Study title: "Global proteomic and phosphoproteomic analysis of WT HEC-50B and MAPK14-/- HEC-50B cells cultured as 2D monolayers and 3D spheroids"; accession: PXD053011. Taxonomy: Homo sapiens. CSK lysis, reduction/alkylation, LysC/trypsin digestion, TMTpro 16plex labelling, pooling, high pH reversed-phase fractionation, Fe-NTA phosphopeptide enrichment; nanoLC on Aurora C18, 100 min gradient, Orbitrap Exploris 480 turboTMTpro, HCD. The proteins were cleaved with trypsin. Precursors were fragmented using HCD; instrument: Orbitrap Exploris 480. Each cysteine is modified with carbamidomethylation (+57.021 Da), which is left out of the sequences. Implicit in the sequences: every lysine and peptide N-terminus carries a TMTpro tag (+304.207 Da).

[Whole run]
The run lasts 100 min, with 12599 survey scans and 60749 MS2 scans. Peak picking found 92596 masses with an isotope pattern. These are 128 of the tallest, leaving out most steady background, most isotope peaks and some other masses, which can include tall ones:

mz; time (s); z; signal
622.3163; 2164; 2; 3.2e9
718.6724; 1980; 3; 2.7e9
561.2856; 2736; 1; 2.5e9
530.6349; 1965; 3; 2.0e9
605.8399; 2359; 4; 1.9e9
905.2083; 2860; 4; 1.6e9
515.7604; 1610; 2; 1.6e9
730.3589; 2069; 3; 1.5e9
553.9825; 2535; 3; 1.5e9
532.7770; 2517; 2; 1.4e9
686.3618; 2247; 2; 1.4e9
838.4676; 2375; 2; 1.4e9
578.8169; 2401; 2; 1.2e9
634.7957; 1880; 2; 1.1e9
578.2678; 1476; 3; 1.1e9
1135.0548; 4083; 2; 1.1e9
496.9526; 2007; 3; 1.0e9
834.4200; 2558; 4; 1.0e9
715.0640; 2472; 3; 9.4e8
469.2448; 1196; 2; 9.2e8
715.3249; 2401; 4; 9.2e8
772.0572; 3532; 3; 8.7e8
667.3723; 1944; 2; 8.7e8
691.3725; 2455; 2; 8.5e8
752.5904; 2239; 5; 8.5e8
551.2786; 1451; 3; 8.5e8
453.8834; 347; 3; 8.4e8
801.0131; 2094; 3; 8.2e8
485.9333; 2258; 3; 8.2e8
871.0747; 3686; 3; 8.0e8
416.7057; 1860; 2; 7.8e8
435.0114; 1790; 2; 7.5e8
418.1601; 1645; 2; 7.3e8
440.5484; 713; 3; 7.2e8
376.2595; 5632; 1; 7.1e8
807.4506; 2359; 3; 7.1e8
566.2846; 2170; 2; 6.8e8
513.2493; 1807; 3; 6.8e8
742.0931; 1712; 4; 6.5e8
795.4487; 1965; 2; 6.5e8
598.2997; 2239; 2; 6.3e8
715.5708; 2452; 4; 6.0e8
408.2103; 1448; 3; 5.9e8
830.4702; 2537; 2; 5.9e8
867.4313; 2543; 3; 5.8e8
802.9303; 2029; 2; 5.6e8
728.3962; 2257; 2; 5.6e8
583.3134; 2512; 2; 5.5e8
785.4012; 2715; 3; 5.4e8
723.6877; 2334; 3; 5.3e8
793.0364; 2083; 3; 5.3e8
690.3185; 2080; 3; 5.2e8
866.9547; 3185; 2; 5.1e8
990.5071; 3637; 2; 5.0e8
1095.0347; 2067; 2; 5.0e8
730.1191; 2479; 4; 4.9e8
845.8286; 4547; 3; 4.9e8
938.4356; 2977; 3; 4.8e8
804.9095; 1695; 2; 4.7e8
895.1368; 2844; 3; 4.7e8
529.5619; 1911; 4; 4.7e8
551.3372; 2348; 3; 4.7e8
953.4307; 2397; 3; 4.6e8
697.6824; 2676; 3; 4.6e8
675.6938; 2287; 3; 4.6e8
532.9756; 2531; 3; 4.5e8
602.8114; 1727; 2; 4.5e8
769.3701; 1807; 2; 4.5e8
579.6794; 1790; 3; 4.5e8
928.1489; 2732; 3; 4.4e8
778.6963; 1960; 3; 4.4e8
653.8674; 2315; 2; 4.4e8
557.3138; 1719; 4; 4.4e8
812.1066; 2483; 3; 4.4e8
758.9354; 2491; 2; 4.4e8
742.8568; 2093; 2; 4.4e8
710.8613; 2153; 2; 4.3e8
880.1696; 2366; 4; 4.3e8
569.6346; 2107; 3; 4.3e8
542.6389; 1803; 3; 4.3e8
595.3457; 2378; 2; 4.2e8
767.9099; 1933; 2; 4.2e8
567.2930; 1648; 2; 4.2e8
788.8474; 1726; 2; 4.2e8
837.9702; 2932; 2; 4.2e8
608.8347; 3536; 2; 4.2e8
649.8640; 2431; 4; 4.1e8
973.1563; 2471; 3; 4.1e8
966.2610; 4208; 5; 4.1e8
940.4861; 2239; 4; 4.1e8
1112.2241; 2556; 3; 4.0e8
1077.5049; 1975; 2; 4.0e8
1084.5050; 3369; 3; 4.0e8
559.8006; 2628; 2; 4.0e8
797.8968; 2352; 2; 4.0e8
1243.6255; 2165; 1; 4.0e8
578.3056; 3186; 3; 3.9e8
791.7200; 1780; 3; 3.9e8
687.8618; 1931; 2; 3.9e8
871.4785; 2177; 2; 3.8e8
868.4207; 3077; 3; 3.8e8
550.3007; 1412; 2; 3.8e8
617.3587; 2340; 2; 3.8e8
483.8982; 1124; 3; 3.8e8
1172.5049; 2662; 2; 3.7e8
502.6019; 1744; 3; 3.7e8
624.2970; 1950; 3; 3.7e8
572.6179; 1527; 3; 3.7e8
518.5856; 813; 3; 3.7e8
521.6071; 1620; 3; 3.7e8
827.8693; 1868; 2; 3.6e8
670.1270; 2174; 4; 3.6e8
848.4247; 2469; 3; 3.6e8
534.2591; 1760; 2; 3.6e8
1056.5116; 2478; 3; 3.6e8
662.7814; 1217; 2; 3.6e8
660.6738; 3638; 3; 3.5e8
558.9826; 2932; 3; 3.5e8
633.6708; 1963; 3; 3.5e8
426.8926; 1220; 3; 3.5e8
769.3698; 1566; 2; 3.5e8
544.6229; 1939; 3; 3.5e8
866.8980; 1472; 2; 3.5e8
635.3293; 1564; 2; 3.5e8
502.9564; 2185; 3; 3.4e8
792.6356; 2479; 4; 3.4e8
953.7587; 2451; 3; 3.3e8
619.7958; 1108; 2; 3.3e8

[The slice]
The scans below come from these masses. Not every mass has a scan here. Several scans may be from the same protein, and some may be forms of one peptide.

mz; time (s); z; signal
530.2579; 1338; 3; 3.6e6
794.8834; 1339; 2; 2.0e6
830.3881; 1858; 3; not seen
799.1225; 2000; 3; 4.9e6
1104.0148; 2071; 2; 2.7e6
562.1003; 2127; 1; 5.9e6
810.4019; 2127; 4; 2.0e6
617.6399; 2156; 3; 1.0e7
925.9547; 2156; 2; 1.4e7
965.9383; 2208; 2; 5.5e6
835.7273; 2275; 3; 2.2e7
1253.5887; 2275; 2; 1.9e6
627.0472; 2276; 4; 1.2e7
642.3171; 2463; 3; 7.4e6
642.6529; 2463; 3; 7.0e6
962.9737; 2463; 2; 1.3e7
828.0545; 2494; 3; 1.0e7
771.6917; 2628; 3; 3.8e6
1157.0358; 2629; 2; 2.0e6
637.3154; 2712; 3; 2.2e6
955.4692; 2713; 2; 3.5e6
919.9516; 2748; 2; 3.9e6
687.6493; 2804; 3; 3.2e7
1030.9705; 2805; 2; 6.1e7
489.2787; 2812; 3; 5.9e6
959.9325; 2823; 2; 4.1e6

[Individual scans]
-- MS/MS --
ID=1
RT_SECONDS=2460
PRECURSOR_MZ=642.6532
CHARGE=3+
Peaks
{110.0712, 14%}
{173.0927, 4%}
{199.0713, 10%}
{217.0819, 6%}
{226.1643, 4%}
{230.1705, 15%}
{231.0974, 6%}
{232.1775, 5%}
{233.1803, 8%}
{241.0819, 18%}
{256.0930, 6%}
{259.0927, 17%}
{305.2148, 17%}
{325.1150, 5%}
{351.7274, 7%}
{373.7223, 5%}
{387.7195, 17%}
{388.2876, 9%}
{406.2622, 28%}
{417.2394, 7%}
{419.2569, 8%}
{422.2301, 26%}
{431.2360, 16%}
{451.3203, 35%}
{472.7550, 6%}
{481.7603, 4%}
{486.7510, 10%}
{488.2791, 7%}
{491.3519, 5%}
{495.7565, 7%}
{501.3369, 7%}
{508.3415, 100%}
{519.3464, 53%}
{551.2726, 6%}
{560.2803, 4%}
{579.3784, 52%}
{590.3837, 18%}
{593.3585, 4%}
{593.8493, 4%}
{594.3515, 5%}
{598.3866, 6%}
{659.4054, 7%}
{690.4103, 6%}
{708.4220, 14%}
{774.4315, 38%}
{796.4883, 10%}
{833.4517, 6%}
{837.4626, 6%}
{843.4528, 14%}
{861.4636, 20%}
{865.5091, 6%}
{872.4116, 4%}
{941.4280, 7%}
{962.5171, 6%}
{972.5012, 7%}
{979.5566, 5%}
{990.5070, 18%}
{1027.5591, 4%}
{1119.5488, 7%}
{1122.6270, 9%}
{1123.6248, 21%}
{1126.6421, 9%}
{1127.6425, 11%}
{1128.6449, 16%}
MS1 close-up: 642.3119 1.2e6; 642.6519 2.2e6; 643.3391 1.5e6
Fragment assignments: 199.07 = int SE-H2O, 217.08 = int SE, 226.16 = y1++, 231.10 = int EE-CO, 241.08 = int EE-H2O, 259.09 = int EE, 305.21 = cleaved tag, 406.26 = b1, 451.32 = y1, 491.35 = a2, 501.34 = b2-H2O, 508.34 = y2, 519.35 = b2, 579.38 = y3, 590.38 = b3, 659.41 = b4-H3PO4, 690.41 = y4-H2O, 708.42 = y4, 774.43 = b5-H3PO4, 837.46 = y5, 861.46 = b6-H3PO4, 872.41 = b5, 941.43 = b6-H2O, 990.51 = b7-H3PO4, 1119.55 = b8-H3PO4
Rank 1: TIAS(ph)DSEEEAGK as its M+1 isotope
P(correct): 0.99

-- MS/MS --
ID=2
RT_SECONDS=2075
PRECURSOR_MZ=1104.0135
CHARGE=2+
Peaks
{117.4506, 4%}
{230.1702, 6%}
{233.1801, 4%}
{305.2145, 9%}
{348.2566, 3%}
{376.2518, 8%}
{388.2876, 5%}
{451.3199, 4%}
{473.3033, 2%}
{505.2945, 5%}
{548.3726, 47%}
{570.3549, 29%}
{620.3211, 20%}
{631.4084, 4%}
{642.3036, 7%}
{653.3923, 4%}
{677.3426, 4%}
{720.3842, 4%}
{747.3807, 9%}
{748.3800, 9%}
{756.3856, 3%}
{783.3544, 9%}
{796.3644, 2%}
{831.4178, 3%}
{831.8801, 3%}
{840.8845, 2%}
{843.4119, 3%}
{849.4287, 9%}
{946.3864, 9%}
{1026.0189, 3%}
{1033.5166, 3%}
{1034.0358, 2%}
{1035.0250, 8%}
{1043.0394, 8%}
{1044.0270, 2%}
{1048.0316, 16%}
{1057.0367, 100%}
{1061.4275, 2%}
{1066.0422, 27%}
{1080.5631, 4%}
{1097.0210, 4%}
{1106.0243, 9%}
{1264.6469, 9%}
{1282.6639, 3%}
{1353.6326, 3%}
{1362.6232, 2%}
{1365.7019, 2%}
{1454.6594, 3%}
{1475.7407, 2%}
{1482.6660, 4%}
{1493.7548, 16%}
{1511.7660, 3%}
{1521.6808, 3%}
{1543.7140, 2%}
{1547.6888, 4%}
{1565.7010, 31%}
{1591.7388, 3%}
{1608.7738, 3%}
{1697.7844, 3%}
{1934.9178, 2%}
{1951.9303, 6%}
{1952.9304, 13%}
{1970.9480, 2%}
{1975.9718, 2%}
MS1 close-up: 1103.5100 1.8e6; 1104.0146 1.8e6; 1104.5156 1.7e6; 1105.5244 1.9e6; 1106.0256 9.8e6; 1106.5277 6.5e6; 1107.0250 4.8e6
Fragment assignments: nothing assigned
Rank 1: no confident match

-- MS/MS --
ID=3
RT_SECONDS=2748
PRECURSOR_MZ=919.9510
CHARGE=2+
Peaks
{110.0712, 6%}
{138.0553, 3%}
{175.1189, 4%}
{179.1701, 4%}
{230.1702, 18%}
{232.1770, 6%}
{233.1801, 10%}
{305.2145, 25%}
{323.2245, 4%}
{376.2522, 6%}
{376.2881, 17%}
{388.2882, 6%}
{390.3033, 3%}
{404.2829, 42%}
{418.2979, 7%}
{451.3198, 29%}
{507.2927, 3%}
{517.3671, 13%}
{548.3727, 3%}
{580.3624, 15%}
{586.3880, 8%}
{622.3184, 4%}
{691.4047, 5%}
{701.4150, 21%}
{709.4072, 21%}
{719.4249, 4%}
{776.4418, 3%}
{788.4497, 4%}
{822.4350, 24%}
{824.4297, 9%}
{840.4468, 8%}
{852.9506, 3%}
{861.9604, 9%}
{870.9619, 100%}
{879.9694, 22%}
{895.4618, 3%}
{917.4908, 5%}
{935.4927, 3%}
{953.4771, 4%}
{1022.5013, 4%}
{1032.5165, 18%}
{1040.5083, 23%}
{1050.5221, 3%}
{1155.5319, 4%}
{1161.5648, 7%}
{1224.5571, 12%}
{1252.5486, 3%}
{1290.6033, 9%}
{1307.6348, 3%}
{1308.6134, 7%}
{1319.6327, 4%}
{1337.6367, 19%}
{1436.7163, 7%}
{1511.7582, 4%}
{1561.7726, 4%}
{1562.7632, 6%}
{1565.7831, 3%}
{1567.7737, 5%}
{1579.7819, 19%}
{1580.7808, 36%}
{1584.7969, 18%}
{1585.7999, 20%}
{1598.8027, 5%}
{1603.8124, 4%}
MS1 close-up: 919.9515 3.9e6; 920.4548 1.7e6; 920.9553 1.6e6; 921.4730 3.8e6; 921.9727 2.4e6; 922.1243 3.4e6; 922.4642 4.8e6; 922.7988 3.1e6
Fragment assignments: 305.21 = cleaved tag, 376.29 = a1, 404.28 = b1, 451.32 = y1, 517.37 = b2, 580.36 = y2, 586.39 = b3-H3PO4, 701.42 = b4-H3PO4, 709.41 = y3, 788.45 = b5-H3PO4, 824.43 = y4, 870.96 = prec-H3PO4++, 917.49 = b6-H3PO4, 953.48 = y5, 1022.50 = y6-H2O, 1032.52 = b7-H3PO4, 1040.51 = y6, 1155.53 = y7, 1161.56 = b8-H3PO4, 1224.56 = y8-H3PO4, 1290.60 = b9-H3PO4, 1337.64 = y9-H3PO4
Rank 1: VLS(ph)DSEDEEK
P(correct): 0.99

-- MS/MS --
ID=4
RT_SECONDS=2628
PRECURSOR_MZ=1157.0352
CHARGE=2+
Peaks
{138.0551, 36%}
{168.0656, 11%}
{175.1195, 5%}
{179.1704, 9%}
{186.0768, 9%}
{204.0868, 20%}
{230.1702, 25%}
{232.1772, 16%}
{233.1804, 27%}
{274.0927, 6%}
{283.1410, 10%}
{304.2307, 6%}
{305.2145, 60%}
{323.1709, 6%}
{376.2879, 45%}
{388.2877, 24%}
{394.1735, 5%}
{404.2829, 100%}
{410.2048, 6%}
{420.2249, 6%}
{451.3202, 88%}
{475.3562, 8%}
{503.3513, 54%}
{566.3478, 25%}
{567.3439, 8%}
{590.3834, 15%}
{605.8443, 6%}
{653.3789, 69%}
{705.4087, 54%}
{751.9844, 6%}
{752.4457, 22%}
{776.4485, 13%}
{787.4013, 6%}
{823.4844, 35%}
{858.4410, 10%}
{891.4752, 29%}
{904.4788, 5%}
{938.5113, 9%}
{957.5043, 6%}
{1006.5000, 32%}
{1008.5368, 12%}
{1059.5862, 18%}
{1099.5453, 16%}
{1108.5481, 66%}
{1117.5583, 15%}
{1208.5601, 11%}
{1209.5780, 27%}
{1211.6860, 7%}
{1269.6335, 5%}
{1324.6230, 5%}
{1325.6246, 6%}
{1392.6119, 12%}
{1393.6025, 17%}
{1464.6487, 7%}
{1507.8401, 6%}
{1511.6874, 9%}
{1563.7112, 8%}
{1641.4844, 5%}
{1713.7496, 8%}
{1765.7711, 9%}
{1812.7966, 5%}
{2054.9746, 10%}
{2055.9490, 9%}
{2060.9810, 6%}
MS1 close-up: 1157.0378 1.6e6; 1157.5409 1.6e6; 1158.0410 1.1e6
Fragment assignments: 305.21 = cleaved tag, 376.29 = a1, 404.28 = b1, 451.32 = y1, 475.36 = a2, 503.35 = b2, 566.35 = y2, 590.38 = b3, 653.38 = y3, 705.41 = b4, 752.45 = y4, 776.45 = b5, 823.48 = y5, 891.48 = b6, 938.51 = y6, 1006.50 = b7, 1208.56 = b9, 1324.62 = y10-H3PO4, 1325.62 = y10-H3PO4 13C, 1392.61 = b11-H3PO4
Rank 1: VVSDADDSDS(ph)DAVSDK
P(correct): 0.95

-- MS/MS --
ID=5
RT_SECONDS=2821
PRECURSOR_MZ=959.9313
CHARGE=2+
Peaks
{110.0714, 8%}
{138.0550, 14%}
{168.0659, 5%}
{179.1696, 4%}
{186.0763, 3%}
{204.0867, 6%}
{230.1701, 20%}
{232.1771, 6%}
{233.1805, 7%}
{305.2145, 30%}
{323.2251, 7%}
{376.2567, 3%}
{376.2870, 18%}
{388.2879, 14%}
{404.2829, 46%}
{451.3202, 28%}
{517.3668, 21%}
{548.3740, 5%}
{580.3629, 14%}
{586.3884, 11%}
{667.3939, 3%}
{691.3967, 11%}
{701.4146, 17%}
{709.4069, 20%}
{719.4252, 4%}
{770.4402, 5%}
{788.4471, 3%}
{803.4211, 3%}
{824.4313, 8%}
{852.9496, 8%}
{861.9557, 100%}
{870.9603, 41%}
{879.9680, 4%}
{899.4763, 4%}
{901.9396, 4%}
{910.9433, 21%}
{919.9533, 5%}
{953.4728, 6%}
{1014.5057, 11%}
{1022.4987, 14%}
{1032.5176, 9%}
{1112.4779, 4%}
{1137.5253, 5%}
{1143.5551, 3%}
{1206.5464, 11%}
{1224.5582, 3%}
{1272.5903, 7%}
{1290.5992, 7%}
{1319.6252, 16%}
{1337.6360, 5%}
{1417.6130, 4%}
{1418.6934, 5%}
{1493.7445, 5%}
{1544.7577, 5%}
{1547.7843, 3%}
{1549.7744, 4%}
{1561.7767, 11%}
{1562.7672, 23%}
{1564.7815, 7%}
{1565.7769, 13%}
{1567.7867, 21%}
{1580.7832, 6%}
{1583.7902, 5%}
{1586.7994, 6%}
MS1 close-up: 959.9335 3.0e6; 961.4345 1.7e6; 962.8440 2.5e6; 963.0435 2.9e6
Compared with scan 3, this peptide measures about 79.96 Da heavier. Recurring here: that scan's b1, b2, y1, y2, y3, y4 and y5.
Fragment assignments: 305.21 = cleaved tag, 376.29 = a1, 404.28 = b1, 451.32 = y1, 517.37 = b2, 580.36 = y2, 586.39 = b3-H3PO4, 691.40 = y3-H2O, 701.41 = b4-H3PO4, 709.41 = y3, 824.43 = y4, 910.94 = prec-H3PO4++, 953.47 = y5, 1022.50 = y6-H3PO4, 1112.48 = b7-H3PO4, 1137.53 = y7-H3PO4, 1417.61 = y9-H3PO4
Rank 1: VLS(ph)DS(ph)EDEEK
P(correct): 0.99

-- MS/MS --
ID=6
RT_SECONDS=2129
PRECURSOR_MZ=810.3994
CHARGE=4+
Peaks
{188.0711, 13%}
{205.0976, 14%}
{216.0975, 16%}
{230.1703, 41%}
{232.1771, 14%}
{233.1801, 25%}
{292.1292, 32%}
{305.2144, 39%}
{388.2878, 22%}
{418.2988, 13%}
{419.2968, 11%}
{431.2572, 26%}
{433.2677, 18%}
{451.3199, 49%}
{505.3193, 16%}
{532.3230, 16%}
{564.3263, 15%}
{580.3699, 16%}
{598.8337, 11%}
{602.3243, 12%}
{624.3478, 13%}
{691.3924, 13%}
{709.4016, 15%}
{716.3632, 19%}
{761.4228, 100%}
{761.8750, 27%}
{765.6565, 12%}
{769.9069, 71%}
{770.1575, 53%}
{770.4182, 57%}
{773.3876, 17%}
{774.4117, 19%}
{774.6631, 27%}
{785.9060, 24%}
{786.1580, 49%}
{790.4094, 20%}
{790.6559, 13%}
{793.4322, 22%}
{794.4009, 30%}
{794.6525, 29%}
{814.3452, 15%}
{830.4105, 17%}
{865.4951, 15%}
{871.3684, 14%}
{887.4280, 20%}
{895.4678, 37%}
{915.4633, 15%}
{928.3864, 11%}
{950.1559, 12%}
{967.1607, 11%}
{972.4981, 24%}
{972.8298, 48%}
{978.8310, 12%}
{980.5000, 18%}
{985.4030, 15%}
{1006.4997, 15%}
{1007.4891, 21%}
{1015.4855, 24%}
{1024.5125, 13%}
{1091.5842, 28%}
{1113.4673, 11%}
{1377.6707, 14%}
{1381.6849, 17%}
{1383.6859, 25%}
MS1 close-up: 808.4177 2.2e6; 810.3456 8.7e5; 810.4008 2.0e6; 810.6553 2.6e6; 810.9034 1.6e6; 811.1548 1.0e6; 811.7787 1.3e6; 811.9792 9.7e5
Fragment assignments: 305.21 = cleaved tag, 433.27 = b1, 451.32 = y1, 564.33 = b4++, 580.37 = y2, 598.83 = b5-H3PO4++, 691.39 = y3-H2O, 709.40 = y3, 785.91 = prec-H3PO4++++, 786.16 = prec-H3PO4++++ 13C, 793.43 = y8++, 794.40 = prec-CH4SO++++, 794.65 = prec-CH4SO++++ 13C, 895.47 = y5, 915.46 = y10++, 1006.50 = y6-H2O, 1007.49 = y6-NH3, 1024.51 = y6
Rank 1: QKM(ox)DS(ph)DEDEKEGEEEK
P(correct): 0.99

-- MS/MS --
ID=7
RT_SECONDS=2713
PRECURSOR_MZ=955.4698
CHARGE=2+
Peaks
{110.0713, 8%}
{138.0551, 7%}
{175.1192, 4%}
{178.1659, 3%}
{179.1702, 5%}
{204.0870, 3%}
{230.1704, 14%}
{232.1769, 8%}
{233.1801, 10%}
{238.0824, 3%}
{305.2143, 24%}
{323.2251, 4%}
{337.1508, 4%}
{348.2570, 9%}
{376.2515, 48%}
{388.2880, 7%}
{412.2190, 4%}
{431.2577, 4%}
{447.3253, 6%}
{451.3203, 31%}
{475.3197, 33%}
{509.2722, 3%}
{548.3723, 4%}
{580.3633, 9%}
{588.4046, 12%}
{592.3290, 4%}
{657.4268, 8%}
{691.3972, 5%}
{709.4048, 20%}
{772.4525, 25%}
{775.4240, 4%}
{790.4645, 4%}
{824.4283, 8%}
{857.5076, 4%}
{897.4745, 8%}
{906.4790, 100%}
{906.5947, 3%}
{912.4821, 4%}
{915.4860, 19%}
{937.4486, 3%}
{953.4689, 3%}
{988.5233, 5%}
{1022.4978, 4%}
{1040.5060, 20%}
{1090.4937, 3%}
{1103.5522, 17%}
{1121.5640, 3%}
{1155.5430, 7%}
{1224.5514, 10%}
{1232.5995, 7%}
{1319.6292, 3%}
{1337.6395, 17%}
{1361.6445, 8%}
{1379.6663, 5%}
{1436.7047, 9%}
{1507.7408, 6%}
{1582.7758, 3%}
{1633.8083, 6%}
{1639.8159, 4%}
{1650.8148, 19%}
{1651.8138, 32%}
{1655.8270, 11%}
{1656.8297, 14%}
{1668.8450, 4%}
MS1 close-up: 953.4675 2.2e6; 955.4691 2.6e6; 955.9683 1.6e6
Against scan 5, the neutral mass is about 8.92 Da lighter. Recurring here: that scan's y1, y2, y3, y4 and y5.
Fragment assignments: 305.21 = cleaved tag, 348.26 = a1, 376.25 = b1, 447.33 = a2, 451.32 = y1, 475.32 = b2, 580.36 = y2, 588.40 = b3, 657.43 = b4-H3PO4, 691.40 = y3-H2O, 709.40 = y3, 772.45 = b5-H3PO4, 824.43 = y4, 906.48 = prec-H3PO4++, 953.47 = y5, 988.52 = b7-H3PO4, 1022.50 = y6-H2O, 1040.51 = y6, 1103.55 = b8-H3PO4, 1155.54 = y7, 1224.55 = y8-H3PO4, 1232.60 = b9-H3PO4, 1337.64 = y9-H3PO4, 1361.64 = b10-H3PO4, 1436.70 = y10-H3PO4
Rank 1: AVLS(ph)DSEDEEK
P(correct): 0.98

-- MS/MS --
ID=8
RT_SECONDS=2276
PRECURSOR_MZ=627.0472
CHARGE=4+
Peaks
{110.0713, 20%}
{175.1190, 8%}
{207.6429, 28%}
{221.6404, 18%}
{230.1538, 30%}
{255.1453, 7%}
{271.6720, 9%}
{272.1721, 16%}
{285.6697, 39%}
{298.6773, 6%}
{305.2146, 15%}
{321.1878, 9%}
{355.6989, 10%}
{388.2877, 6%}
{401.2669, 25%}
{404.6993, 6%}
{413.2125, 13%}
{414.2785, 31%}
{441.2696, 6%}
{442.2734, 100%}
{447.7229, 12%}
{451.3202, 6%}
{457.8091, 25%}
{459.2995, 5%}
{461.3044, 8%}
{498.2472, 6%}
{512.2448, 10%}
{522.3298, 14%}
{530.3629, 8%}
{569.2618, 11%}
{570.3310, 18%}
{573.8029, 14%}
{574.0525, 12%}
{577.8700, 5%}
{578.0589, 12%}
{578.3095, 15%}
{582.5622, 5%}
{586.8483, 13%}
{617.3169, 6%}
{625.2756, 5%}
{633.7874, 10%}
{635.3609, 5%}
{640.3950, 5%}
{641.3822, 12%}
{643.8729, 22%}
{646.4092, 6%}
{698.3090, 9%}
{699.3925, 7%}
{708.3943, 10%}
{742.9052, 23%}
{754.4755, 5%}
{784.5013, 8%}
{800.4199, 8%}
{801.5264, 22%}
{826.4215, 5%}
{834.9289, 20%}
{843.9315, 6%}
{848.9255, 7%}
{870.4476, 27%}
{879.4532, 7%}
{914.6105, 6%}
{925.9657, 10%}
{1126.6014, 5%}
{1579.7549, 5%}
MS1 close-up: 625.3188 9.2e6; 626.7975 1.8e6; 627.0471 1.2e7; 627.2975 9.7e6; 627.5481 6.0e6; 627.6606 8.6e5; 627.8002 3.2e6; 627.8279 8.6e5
Fragment assignments: 110.07 = immonium H, 175.12 = y1, 221.64 = b1++, 255.15 = y2-NH3, 272.17 = y2, 285.67 = b2++, 305.21 = cleaved tag, 321.19 = b3++, 355.70 = b4-H3PO4++, 401.27 = y4++, 413.21 = b5-H3PO4++, 414.28 = a1, 442.27 = b1, 457.81 = y5++, 522.33 = y6++, 530.36 = int PK, 570.33 = b2, 586.85 = y7++, 635.36 = y8-NH3++, 643.87 = y8++, 699.39 = y9-H2O++, 708.39 = y9++, 742.91 = y10-H3PO4++, 784.50 = y4-NH3, 800.42 = y11-H3PO4++, 801.53 = y4, 914.61 = y5
Rank 1: HQAS(ph)DS(ph)ENEELPKPR
P(correct): 0.99

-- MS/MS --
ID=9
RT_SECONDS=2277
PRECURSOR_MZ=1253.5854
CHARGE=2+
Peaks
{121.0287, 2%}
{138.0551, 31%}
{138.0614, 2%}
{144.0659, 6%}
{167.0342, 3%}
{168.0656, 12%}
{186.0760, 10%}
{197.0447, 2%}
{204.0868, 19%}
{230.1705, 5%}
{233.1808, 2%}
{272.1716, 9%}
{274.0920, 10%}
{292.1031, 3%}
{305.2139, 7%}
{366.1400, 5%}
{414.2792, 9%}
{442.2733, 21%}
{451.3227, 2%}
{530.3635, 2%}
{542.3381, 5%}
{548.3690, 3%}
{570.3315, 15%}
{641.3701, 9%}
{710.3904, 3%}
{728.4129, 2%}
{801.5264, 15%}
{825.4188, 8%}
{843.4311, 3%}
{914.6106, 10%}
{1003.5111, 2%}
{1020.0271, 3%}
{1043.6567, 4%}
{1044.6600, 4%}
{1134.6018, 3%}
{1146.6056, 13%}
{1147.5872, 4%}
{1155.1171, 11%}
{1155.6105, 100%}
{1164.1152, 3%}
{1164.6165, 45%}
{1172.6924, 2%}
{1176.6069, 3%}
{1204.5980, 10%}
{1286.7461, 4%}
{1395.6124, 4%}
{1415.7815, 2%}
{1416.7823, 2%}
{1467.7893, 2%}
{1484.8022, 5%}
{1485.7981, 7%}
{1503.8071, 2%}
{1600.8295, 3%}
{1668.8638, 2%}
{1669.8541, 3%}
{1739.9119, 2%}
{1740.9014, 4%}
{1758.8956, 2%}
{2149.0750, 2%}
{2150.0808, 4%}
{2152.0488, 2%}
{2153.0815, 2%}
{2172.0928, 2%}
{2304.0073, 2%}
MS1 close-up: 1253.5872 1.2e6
Fragment assignments: 272.17 = y2, 305.21 = cleaved tag, 414.28 = a1, 442.27 = b1, 542.34 = a2, 570.33 = b2, 641.37 = b3, 710.39 = b4-H3PO4, 801.53 = y4, 825.42 = b5-H3PO4, 914.61 = y5, 1043.66 = y6, 1044.66 = y6 13C, 1172.69 = y7, 1286.75 = y8, 1415.78 = y9, 1416.78 = y9 13C, 1484.80 = y10-H3PO4, 1485.80 = y10-H3PO4 13C
Rank 1: HQAS(ph)DS(ph)ENEELPKPR as its M+1 isotope
P(correct): 0.99

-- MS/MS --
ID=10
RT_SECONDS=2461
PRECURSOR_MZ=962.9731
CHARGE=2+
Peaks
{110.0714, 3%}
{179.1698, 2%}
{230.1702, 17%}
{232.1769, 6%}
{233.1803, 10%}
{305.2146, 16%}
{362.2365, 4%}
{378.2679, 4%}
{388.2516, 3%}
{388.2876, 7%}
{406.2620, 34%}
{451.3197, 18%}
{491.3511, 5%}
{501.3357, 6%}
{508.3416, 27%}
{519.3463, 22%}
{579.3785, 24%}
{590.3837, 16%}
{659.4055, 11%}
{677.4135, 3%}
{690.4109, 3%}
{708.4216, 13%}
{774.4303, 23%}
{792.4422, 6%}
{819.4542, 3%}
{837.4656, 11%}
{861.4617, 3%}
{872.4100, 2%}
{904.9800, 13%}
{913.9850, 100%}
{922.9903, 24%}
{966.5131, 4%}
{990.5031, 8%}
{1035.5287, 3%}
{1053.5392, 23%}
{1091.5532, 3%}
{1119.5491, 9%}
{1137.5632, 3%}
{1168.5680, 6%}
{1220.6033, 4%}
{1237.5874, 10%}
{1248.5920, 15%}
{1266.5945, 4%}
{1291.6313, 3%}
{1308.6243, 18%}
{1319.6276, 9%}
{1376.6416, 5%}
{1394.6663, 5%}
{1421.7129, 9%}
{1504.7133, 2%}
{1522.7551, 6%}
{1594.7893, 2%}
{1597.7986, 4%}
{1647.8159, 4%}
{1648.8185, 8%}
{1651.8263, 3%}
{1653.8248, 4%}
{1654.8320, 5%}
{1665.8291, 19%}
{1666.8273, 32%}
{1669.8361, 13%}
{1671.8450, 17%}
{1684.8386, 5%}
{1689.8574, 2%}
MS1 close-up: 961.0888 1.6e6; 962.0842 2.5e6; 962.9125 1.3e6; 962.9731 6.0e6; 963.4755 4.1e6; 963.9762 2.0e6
Fragment assignments: 305.21 = cleaved tag, 378.27 = a1, 406.26 = b1, 451.32 = y1, 491.35 = a2, 501.34 = b2-H2O, 508.34 = y2, 519.35 = b2, 579.38 = y3, 590.38 = b3, 659.41 = b4-H3PO4, 690.41 = y4-H2O, 708.42 = y4, 774.43 = b5-H3PO4, 819.45 = y5-H2O, 837.47 = y5, 861.46 = b6-H3PO4, 872.41 = b5, 913.99 = prec-H3PO4++, 966.51 = y6, 990.50 = b7-H3PO4, 1035.53 = y7-H2O, 1053.54 = y7, 1119.55 = b8-H3PO4, 1168.57 = y8, 1237.59 = y9-H3PO4, 1248.59 = b9-H3PO4, 1308.62 = y10-H3PO4, 1319.63 = b10-H3PO4, 1376.64 = b11-H3PO4, 1421.71 = y11-H3PO4
Rank 1: TIAS(ph)DSEEEAGK
P(correct): 0.90
Not ruled out: TIASDS(ph)EEEAGK, probability 0.10
The doubt is over which residue is modified.

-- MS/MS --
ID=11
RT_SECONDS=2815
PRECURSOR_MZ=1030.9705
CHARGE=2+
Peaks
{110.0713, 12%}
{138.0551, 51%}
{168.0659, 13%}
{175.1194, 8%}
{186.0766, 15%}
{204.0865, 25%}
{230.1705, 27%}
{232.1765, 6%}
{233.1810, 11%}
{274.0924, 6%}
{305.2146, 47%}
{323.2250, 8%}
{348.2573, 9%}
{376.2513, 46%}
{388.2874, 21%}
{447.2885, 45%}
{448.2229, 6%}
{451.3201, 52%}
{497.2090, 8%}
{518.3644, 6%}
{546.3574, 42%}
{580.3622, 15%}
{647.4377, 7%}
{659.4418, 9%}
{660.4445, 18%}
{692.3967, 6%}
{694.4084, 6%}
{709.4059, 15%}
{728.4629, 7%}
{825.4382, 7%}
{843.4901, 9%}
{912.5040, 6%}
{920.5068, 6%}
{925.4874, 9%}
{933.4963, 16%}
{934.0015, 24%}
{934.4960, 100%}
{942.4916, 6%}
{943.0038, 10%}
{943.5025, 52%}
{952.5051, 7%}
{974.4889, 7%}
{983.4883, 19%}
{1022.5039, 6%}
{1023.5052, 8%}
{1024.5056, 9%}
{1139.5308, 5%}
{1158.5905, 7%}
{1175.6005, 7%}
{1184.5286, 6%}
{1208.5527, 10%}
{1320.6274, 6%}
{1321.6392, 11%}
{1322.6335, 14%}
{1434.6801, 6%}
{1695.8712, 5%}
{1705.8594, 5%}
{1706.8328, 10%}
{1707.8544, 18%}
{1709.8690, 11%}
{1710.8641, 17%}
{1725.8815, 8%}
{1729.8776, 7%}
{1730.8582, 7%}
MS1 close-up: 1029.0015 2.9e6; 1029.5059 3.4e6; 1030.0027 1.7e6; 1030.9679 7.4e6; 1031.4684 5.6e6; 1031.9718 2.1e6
Compared with scan 5, this peptide measures about 142.08 Da heavier. Shared peaks include that scan's y1, y2 and y3. Shifted by that mass: scan 5's b1 to 546.36 (b3 here), b2 to 659.44 (b4 here).
Fragment assignments: 305.21 = cleaved tag, 348.26 = a1, 376.25 = b1, 447.29 = b2, 451.32 = y1, 518.36 = a3, 546.36 = b3, 580.36 = y2, 659.44 = b4, 709.41 = y3, 728.46 = b5-H3PO4, 843.49 = b6-H3PO4, 1022.50 = y6-H3PO4, 1139.53 = b8-H3PO4
Rank 1: AAVLS(ph)DS(ph)EDEEK
P(correct): 0.99

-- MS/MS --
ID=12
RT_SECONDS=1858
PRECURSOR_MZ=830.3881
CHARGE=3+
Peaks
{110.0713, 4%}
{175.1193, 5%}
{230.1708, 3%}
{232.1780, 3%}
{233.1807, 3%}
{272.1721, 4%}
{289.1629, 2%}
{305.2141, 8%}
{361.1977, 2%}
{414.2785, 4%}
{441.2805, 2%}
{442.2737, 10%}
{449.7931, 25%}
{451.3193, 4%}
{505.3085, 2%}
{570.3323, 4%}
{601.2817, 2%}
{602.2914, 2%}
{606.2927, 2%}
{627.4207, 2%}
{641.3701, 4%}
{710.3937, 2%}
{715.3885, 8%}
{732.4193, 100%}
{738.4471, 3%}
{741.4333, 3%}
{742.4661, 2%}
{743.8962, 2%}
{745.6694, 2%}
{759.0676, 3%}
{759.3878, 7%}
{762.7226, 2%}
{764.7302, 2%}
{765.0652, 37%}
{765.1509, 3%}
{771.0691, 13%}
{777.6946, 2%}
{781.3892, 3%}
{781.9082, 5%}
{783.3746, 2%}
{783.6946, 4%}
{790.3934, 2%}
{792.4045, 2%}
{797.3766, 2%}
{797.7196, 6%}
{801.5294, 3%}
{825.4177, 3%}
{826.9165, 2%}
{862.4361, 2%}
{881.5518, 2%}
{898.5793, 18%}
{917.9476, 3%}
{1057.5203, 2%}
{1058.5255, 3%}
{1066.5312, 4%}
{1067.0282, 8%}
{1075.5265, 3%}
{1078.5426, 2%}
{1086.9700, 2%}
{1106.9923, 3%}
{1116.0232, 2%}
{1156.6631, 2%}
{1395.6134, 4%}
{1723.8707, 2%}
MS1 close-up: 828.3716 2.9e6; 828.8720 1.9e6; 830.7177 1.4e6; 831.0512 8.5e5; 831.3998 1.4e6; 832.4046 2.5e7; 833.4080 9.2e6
Fragment assignments: 110.07 = immonium H, 175.12 = y1, 272.17 = y2, 305.21 = cleaved tag, 414.28 = a1, 441.28 = y5-NH3++, 442.27 = b1, 449.79 = y5++, 505.31 = y6-H2O++, 570.33 = b2, 641.37 = b3, 710.39 = b4-H3PO4, 792.40 = y11-H3PO4++, 797.72 = prec-H3PO4+++, 801.53 = y4, 825.42 = b5-H3PO4, 881.55 = y5-NH3, 898.58 = y5, 1156.66 = y7
Rank 1: HQAS(ph)DS(ph)ENEEPPKPR
P(correct): 0.90

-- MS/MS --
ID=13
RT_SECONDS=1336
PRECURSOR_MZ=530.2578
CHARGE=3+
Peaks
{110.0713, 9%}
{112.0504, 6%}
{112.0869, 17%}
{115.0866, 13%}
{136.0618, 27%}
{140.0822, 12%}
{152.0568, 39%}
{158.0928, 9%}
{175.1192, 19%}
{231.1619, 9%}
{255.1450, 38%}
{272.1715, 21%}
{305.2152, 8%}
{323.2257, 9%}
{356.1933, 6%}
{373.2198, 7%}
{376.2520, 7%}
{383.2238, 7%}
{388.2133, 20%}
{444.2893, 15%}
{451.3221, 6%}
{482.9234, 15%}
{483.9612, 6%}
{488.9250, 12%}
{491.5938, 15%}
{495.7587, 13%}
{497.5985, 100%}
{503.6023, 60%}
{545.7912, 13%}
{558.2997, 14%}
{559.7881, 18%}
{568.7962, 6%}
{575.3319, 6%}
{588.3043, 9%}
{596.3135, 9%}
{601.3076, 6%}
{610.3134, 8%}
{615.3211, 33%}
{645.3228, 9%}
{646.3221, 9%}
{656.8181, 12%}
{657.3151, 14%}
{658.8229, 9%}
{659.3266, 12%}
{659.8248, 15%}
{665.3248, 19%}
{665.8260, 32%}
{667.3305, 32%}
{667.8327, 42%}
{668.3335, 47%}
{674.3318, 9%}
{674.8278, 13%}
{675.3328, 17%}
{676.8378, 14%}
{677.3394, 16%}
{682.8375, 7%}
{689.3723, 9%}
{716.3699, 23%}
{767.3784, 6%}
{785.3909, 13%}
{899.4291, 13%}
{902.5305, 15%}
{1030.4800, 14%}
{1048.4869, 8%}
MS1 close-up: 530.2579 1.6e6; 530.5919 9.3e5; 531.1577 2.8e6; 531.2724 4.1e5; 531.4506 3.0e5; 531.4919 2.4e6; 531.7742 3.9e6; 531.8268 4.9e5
Fragment assignments: 112.09 = immonium R-NH3, 158.09 = y1-NH3, 175.12 = y1, 231.16 = b1++, 255.15 = y2-NH3, 272.17 = y2, 305.22 = cleaved tag, 356.19 = y3-NH3, 373.22 = y3, 388.21 = b4-H3PO4++, 495.76 = b7-H3PO4++, 497.60 = prec-H3PO4+++, 558.30 = y5, 559.79 = b8-H3PO4++, 575.33 = b2-NH3, 610.31 = b9-H3PO4++, 615.32 = y6, 689.37 = b3-NH3, 716.37 = y7, 785.39 = y8-H3PO4, 899.43 = y9-H3PO4, 1030.48 = y10-H3PO4
Rank 1: RMNS(ph)TGGQTPR
P(correct): 0.99

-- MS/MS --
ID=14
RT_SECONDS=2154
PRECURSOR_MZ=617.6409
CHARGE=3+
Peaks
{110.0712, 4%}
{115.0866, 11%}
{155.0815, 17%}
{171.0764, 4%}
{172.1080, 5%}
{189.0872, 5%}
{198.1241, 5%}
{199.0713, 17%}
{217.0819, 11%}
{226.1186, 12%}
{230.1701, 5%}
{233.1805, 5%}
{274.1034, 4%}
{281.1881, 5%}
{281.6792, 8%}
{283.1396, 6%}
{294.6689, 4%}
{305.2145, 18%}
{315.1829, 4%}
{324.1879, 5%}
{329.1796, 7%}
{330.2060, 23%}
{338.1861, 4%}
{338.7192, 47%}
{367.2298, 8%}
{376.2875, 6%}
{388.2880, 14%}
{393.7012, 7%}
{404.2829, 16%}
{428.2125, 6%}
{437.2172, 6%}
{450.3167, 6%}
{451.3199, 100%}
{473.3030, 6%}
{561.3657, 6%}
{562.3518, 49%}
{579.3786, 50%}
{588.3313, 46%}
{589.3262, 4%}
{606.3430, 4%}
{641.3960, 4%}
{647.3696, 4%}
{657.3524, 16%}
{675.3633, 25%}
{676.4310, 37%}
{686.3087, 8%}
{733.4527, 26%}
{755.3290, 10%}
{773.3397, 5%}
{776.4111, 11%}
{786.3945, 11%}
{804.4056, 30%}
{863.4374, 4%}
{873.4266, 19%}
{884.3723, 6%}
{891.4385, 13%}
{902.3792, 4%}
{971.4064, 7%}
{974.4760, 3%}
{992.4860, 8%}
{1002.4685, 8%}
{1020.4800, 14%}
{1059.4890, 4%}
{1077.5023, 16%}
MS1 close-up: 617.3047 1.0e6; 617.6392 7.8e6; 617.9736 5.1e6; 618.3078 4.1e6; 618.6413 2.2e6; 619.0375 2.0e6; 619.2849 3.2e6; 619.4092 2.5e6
Fragment assignments: 155.08 = int GP, 189.09 = int SE-CO, 198.12 = int PQ-CO, 199.07 = int SE-H2O, 217.08 = int SE, 226.12 = int PQ, 274.10 = int SEG, 281.68 = y2-NH3++, 283.14 = int GPQ, 305.21 = cleaved tag, 330.21 = y3-NH3++, 338.72 = y3++, 367.23 = y4++, 376.29 = a1, 404.28 = b1, 451.32 = y1, 473.30 = b2-H3PO4, 561.37 = y2-H2O, 562.35 = y2-NH3, 579.38 = y2, 588.33 = b3-H3PO4, 675.36 = b4-H3PO4, 676.43 = y3, 686.31 = b3, 733.45 = y4, 755.33 = b4-H2O, 773.34 = b4, 804.41 = b5-H3PO4, 884.37 = b5-H2O, 891.44 = b6-H3PO4, 902.38 = b5, 971.41 = b6-H2O, 1020.48 = b7-H3PO4, 1077.50 = b8-H3PO4
Rank 1: VS(ph)DSESEGPQK
P(correct): 0.99

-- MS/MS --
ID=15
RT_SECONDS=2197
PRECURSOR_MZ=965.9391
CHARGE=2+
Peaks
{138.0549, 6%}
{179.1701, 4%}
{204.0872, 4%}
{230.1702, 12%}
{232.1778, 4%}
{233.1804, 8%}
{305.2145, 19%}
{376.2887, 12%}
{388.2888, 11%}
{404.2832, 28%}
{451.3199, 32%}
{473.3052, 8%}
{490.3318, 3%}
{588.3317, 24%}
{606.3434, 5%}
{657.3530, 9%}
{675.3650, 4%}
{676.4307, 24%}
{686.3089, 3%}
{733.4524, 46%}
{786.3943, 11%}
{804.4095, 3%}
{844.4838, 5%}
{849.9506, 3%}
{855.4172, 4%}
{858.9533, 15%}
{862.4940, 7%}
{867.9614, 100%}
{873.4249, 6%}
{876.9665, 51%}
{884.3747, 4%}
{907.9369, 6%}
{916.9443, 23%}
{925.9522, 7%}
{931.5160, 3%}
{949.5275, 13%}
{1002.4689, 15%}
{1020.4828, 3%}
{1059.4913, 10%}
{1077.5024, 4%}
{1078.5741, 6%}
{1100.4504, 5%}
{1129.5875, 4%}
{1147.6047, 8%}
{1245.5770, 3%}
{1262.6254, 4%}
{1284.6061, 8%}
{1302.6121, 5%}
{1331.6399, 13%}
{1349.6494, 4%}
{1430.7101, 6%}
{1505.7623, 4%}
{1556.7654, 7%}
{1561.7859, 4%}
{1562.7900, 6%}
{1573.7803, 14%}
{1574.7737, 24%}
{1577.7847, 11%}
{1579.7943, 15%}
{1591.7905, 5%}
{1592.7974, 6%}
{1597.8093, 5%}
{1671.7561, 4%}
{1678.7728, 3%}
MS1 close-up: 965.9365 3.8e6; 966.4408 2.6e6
Relative to scan 14, this peptide measures about 79.96 Da heavier. Shared peaks include that scan's b1, b3, y1, y3 and y4.
Fragment assignments: 305.21 = cleaved tag, 376.29 = a1, 404.28 = b1, 451.32 = y1, 473.31 = b2-H3PO4, 588.33 = b3-H3PO4, 676.43 = y3, 686.31 = b3, 733.45 = y4, 844.48 = y5-H2O, 862.49 = y5, 884.37 = b5-H3PO4, 916.94 = prec-H3PO4++, 931.52 = y6-H2O, 949.53 = y6, 1078.57 = y7, 1100.45 = b7-H3PO4, 1245.58 = y8, 1262.63 = y9-H3PO4
Rank 1: VS(ph)DS(ph)ESEGPQK
P(correct): 0.80
Not ruled out: VS(ph)DSES(ph)EGPQK, probability 0.20
The doubt is over which residue is modified.

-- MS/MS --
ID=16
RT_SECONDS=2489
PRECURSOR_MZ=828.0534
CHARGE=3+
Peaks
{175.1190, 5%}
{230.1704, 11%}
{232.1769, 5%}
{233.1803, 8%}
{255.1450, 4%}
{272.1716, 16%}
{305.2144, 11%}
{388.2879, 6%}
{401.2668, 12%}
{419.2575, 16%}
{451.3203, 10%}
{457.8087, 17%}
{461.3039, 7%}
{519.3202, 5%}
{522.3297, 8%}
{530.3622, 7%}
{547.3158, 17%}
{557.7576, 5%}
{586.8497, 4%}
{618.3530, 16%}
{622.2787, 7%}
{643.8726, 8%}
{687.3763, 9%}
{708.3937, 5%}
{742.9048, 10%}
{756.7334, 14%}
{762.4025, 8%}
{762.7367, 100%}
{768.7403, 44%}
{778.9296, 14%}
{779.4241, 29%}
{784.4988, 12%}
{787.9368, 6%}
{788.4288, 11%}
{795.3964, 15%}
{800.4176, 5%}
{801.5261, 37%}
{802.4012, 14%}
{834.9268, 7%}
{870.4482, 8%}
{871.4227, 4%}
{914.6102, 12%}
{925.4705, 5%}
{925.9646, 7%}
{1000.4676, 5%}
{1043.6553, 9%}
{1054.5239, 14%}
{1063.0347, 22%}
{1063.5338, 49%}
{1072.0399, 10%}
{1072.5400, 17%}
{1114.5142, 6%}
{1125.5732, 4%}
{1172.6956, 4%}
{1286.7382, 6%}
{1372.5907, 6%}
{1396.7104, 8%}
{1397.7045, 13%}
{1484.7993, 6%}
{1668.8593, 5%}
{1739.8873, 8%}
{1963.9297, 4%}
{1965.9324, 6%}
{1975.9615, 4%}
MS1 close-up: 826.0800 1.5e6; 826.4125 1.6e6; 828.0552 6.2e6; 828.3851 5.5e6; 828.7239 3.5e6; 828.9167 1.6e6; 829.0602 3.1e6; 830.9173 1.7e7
Fragment assignments: 175.12 = y1, 255.15 = y2-NH3, 272.17 = y2, 305.21 = cleaved tag, 401.27 = y4++, 419.26 = b1, 457.81 = y5++, 519.32 = a2, 522.33 = y6++, 547.32 = b2, 586.85 = y7++, 618.35 = b3, 643.87 = y8++, 687.38 = b4-H3PO4, 708.39 = y9++, 742.90 = y10-H3PO4++, 784.50 = y4-NH3, 795.40 = prec-H3PO4+++, 800.42 = y11-H3PO4++, 801.53 = y4, 802.40 = b5-H3PO4, 914.61 = y5, 1043.66 = y6, 1172.70 = y7, 1286.74 = y8, 1484.80 = y10-H3PO4, 1965.93 = y14-H3PO4
Rank 1: NQAS(ph)DS(ph)ENEELPKPR
P(correct): 0.99

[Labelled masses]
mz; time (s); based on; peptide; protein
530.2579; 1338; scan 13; RMNS(ph)TGGQTPR; IWS1
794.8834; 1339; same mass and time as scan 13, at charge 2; RMNS(ph)TGGQTPR; IWS1
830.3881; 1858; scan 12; HQAS(ph)DS(ph)ENEEPPKPR; IWS1
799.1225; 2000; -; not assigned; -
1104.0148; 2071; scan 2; not assigned; -
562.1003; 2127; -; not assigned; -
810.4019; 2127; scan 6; QKM(ox)DS(ph)DEDEKEGEEEK; IWS1
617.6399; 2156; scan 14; VS(ph)DSESEGPQK; IWS1
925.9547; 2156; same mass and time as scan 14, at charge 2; VS(ph)DSESEGPQK; IWS1
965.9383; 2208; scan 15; VS(ph)DS(ph)ESEGPQK (site uncertain); IWS1
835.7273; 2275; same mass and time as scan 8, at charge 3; HQAS(ph)DS(ph)ENEELPKPR; IWS1
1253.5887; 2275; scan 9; HQAS(ph)DS(ph)ENEELPKPR as its M+1 isotope; IWS1
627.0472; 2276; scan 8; HQAS(ph)DS(ph)ENEELPKPR; IWS1
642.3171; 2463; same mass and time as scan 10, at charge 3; TIAS(ph)DSEEEAGK (site uncertain); IWS1
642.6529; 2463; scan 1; TIAS(ph)DSEEEAGK as its M+1 isotope; IWS1
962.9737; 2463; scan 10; TIAS(ph)DSEEEAGK (site uncertain); IWS1
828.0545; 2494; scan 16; NQAS(ph)DS(ph)ENEELPKPR; IWS1
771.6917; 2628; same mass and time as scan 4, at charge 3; VVSDADDSDS(ph)DAVSDK; IWS1
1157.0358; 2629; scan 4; VVSDADDSDS(ph)DAVSDK; IWS1
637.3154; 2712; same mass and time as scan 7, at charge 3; AVLS(ph)DSEDEEK; IWS1
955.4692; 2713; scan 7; AVLS(ph)DSEDEEK; IWS1
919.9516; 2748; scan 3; VLS(ph)DSEDEEK; IWS1 (or a close relative)
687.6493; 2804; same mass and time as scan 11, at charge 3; AAVLS(ph)DS(ph)EDEEK; IWS1
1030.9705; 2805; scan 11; AAVLS(ph)DS(ph)EDEEK; IWS1
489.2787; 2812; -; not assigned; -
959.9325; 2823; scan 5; VLS(ph)DS(ph)EDEEK; IWS1 (or a close relative)

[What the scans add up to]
- Scans 1, 3, 4, 5, 6, 7, 8, 9, 10, 11, 12, 13, 14, 15 and 16: 11 peptides of Protein IWS1 homolog (IWS1, Q96ST2). These scans cover residues 193-207, 232-246, 284-309, 373-388, 394-405, 413-428, 435-446 and 717-727 of its 819 residues. 1 of the peptides could also come from a close relative.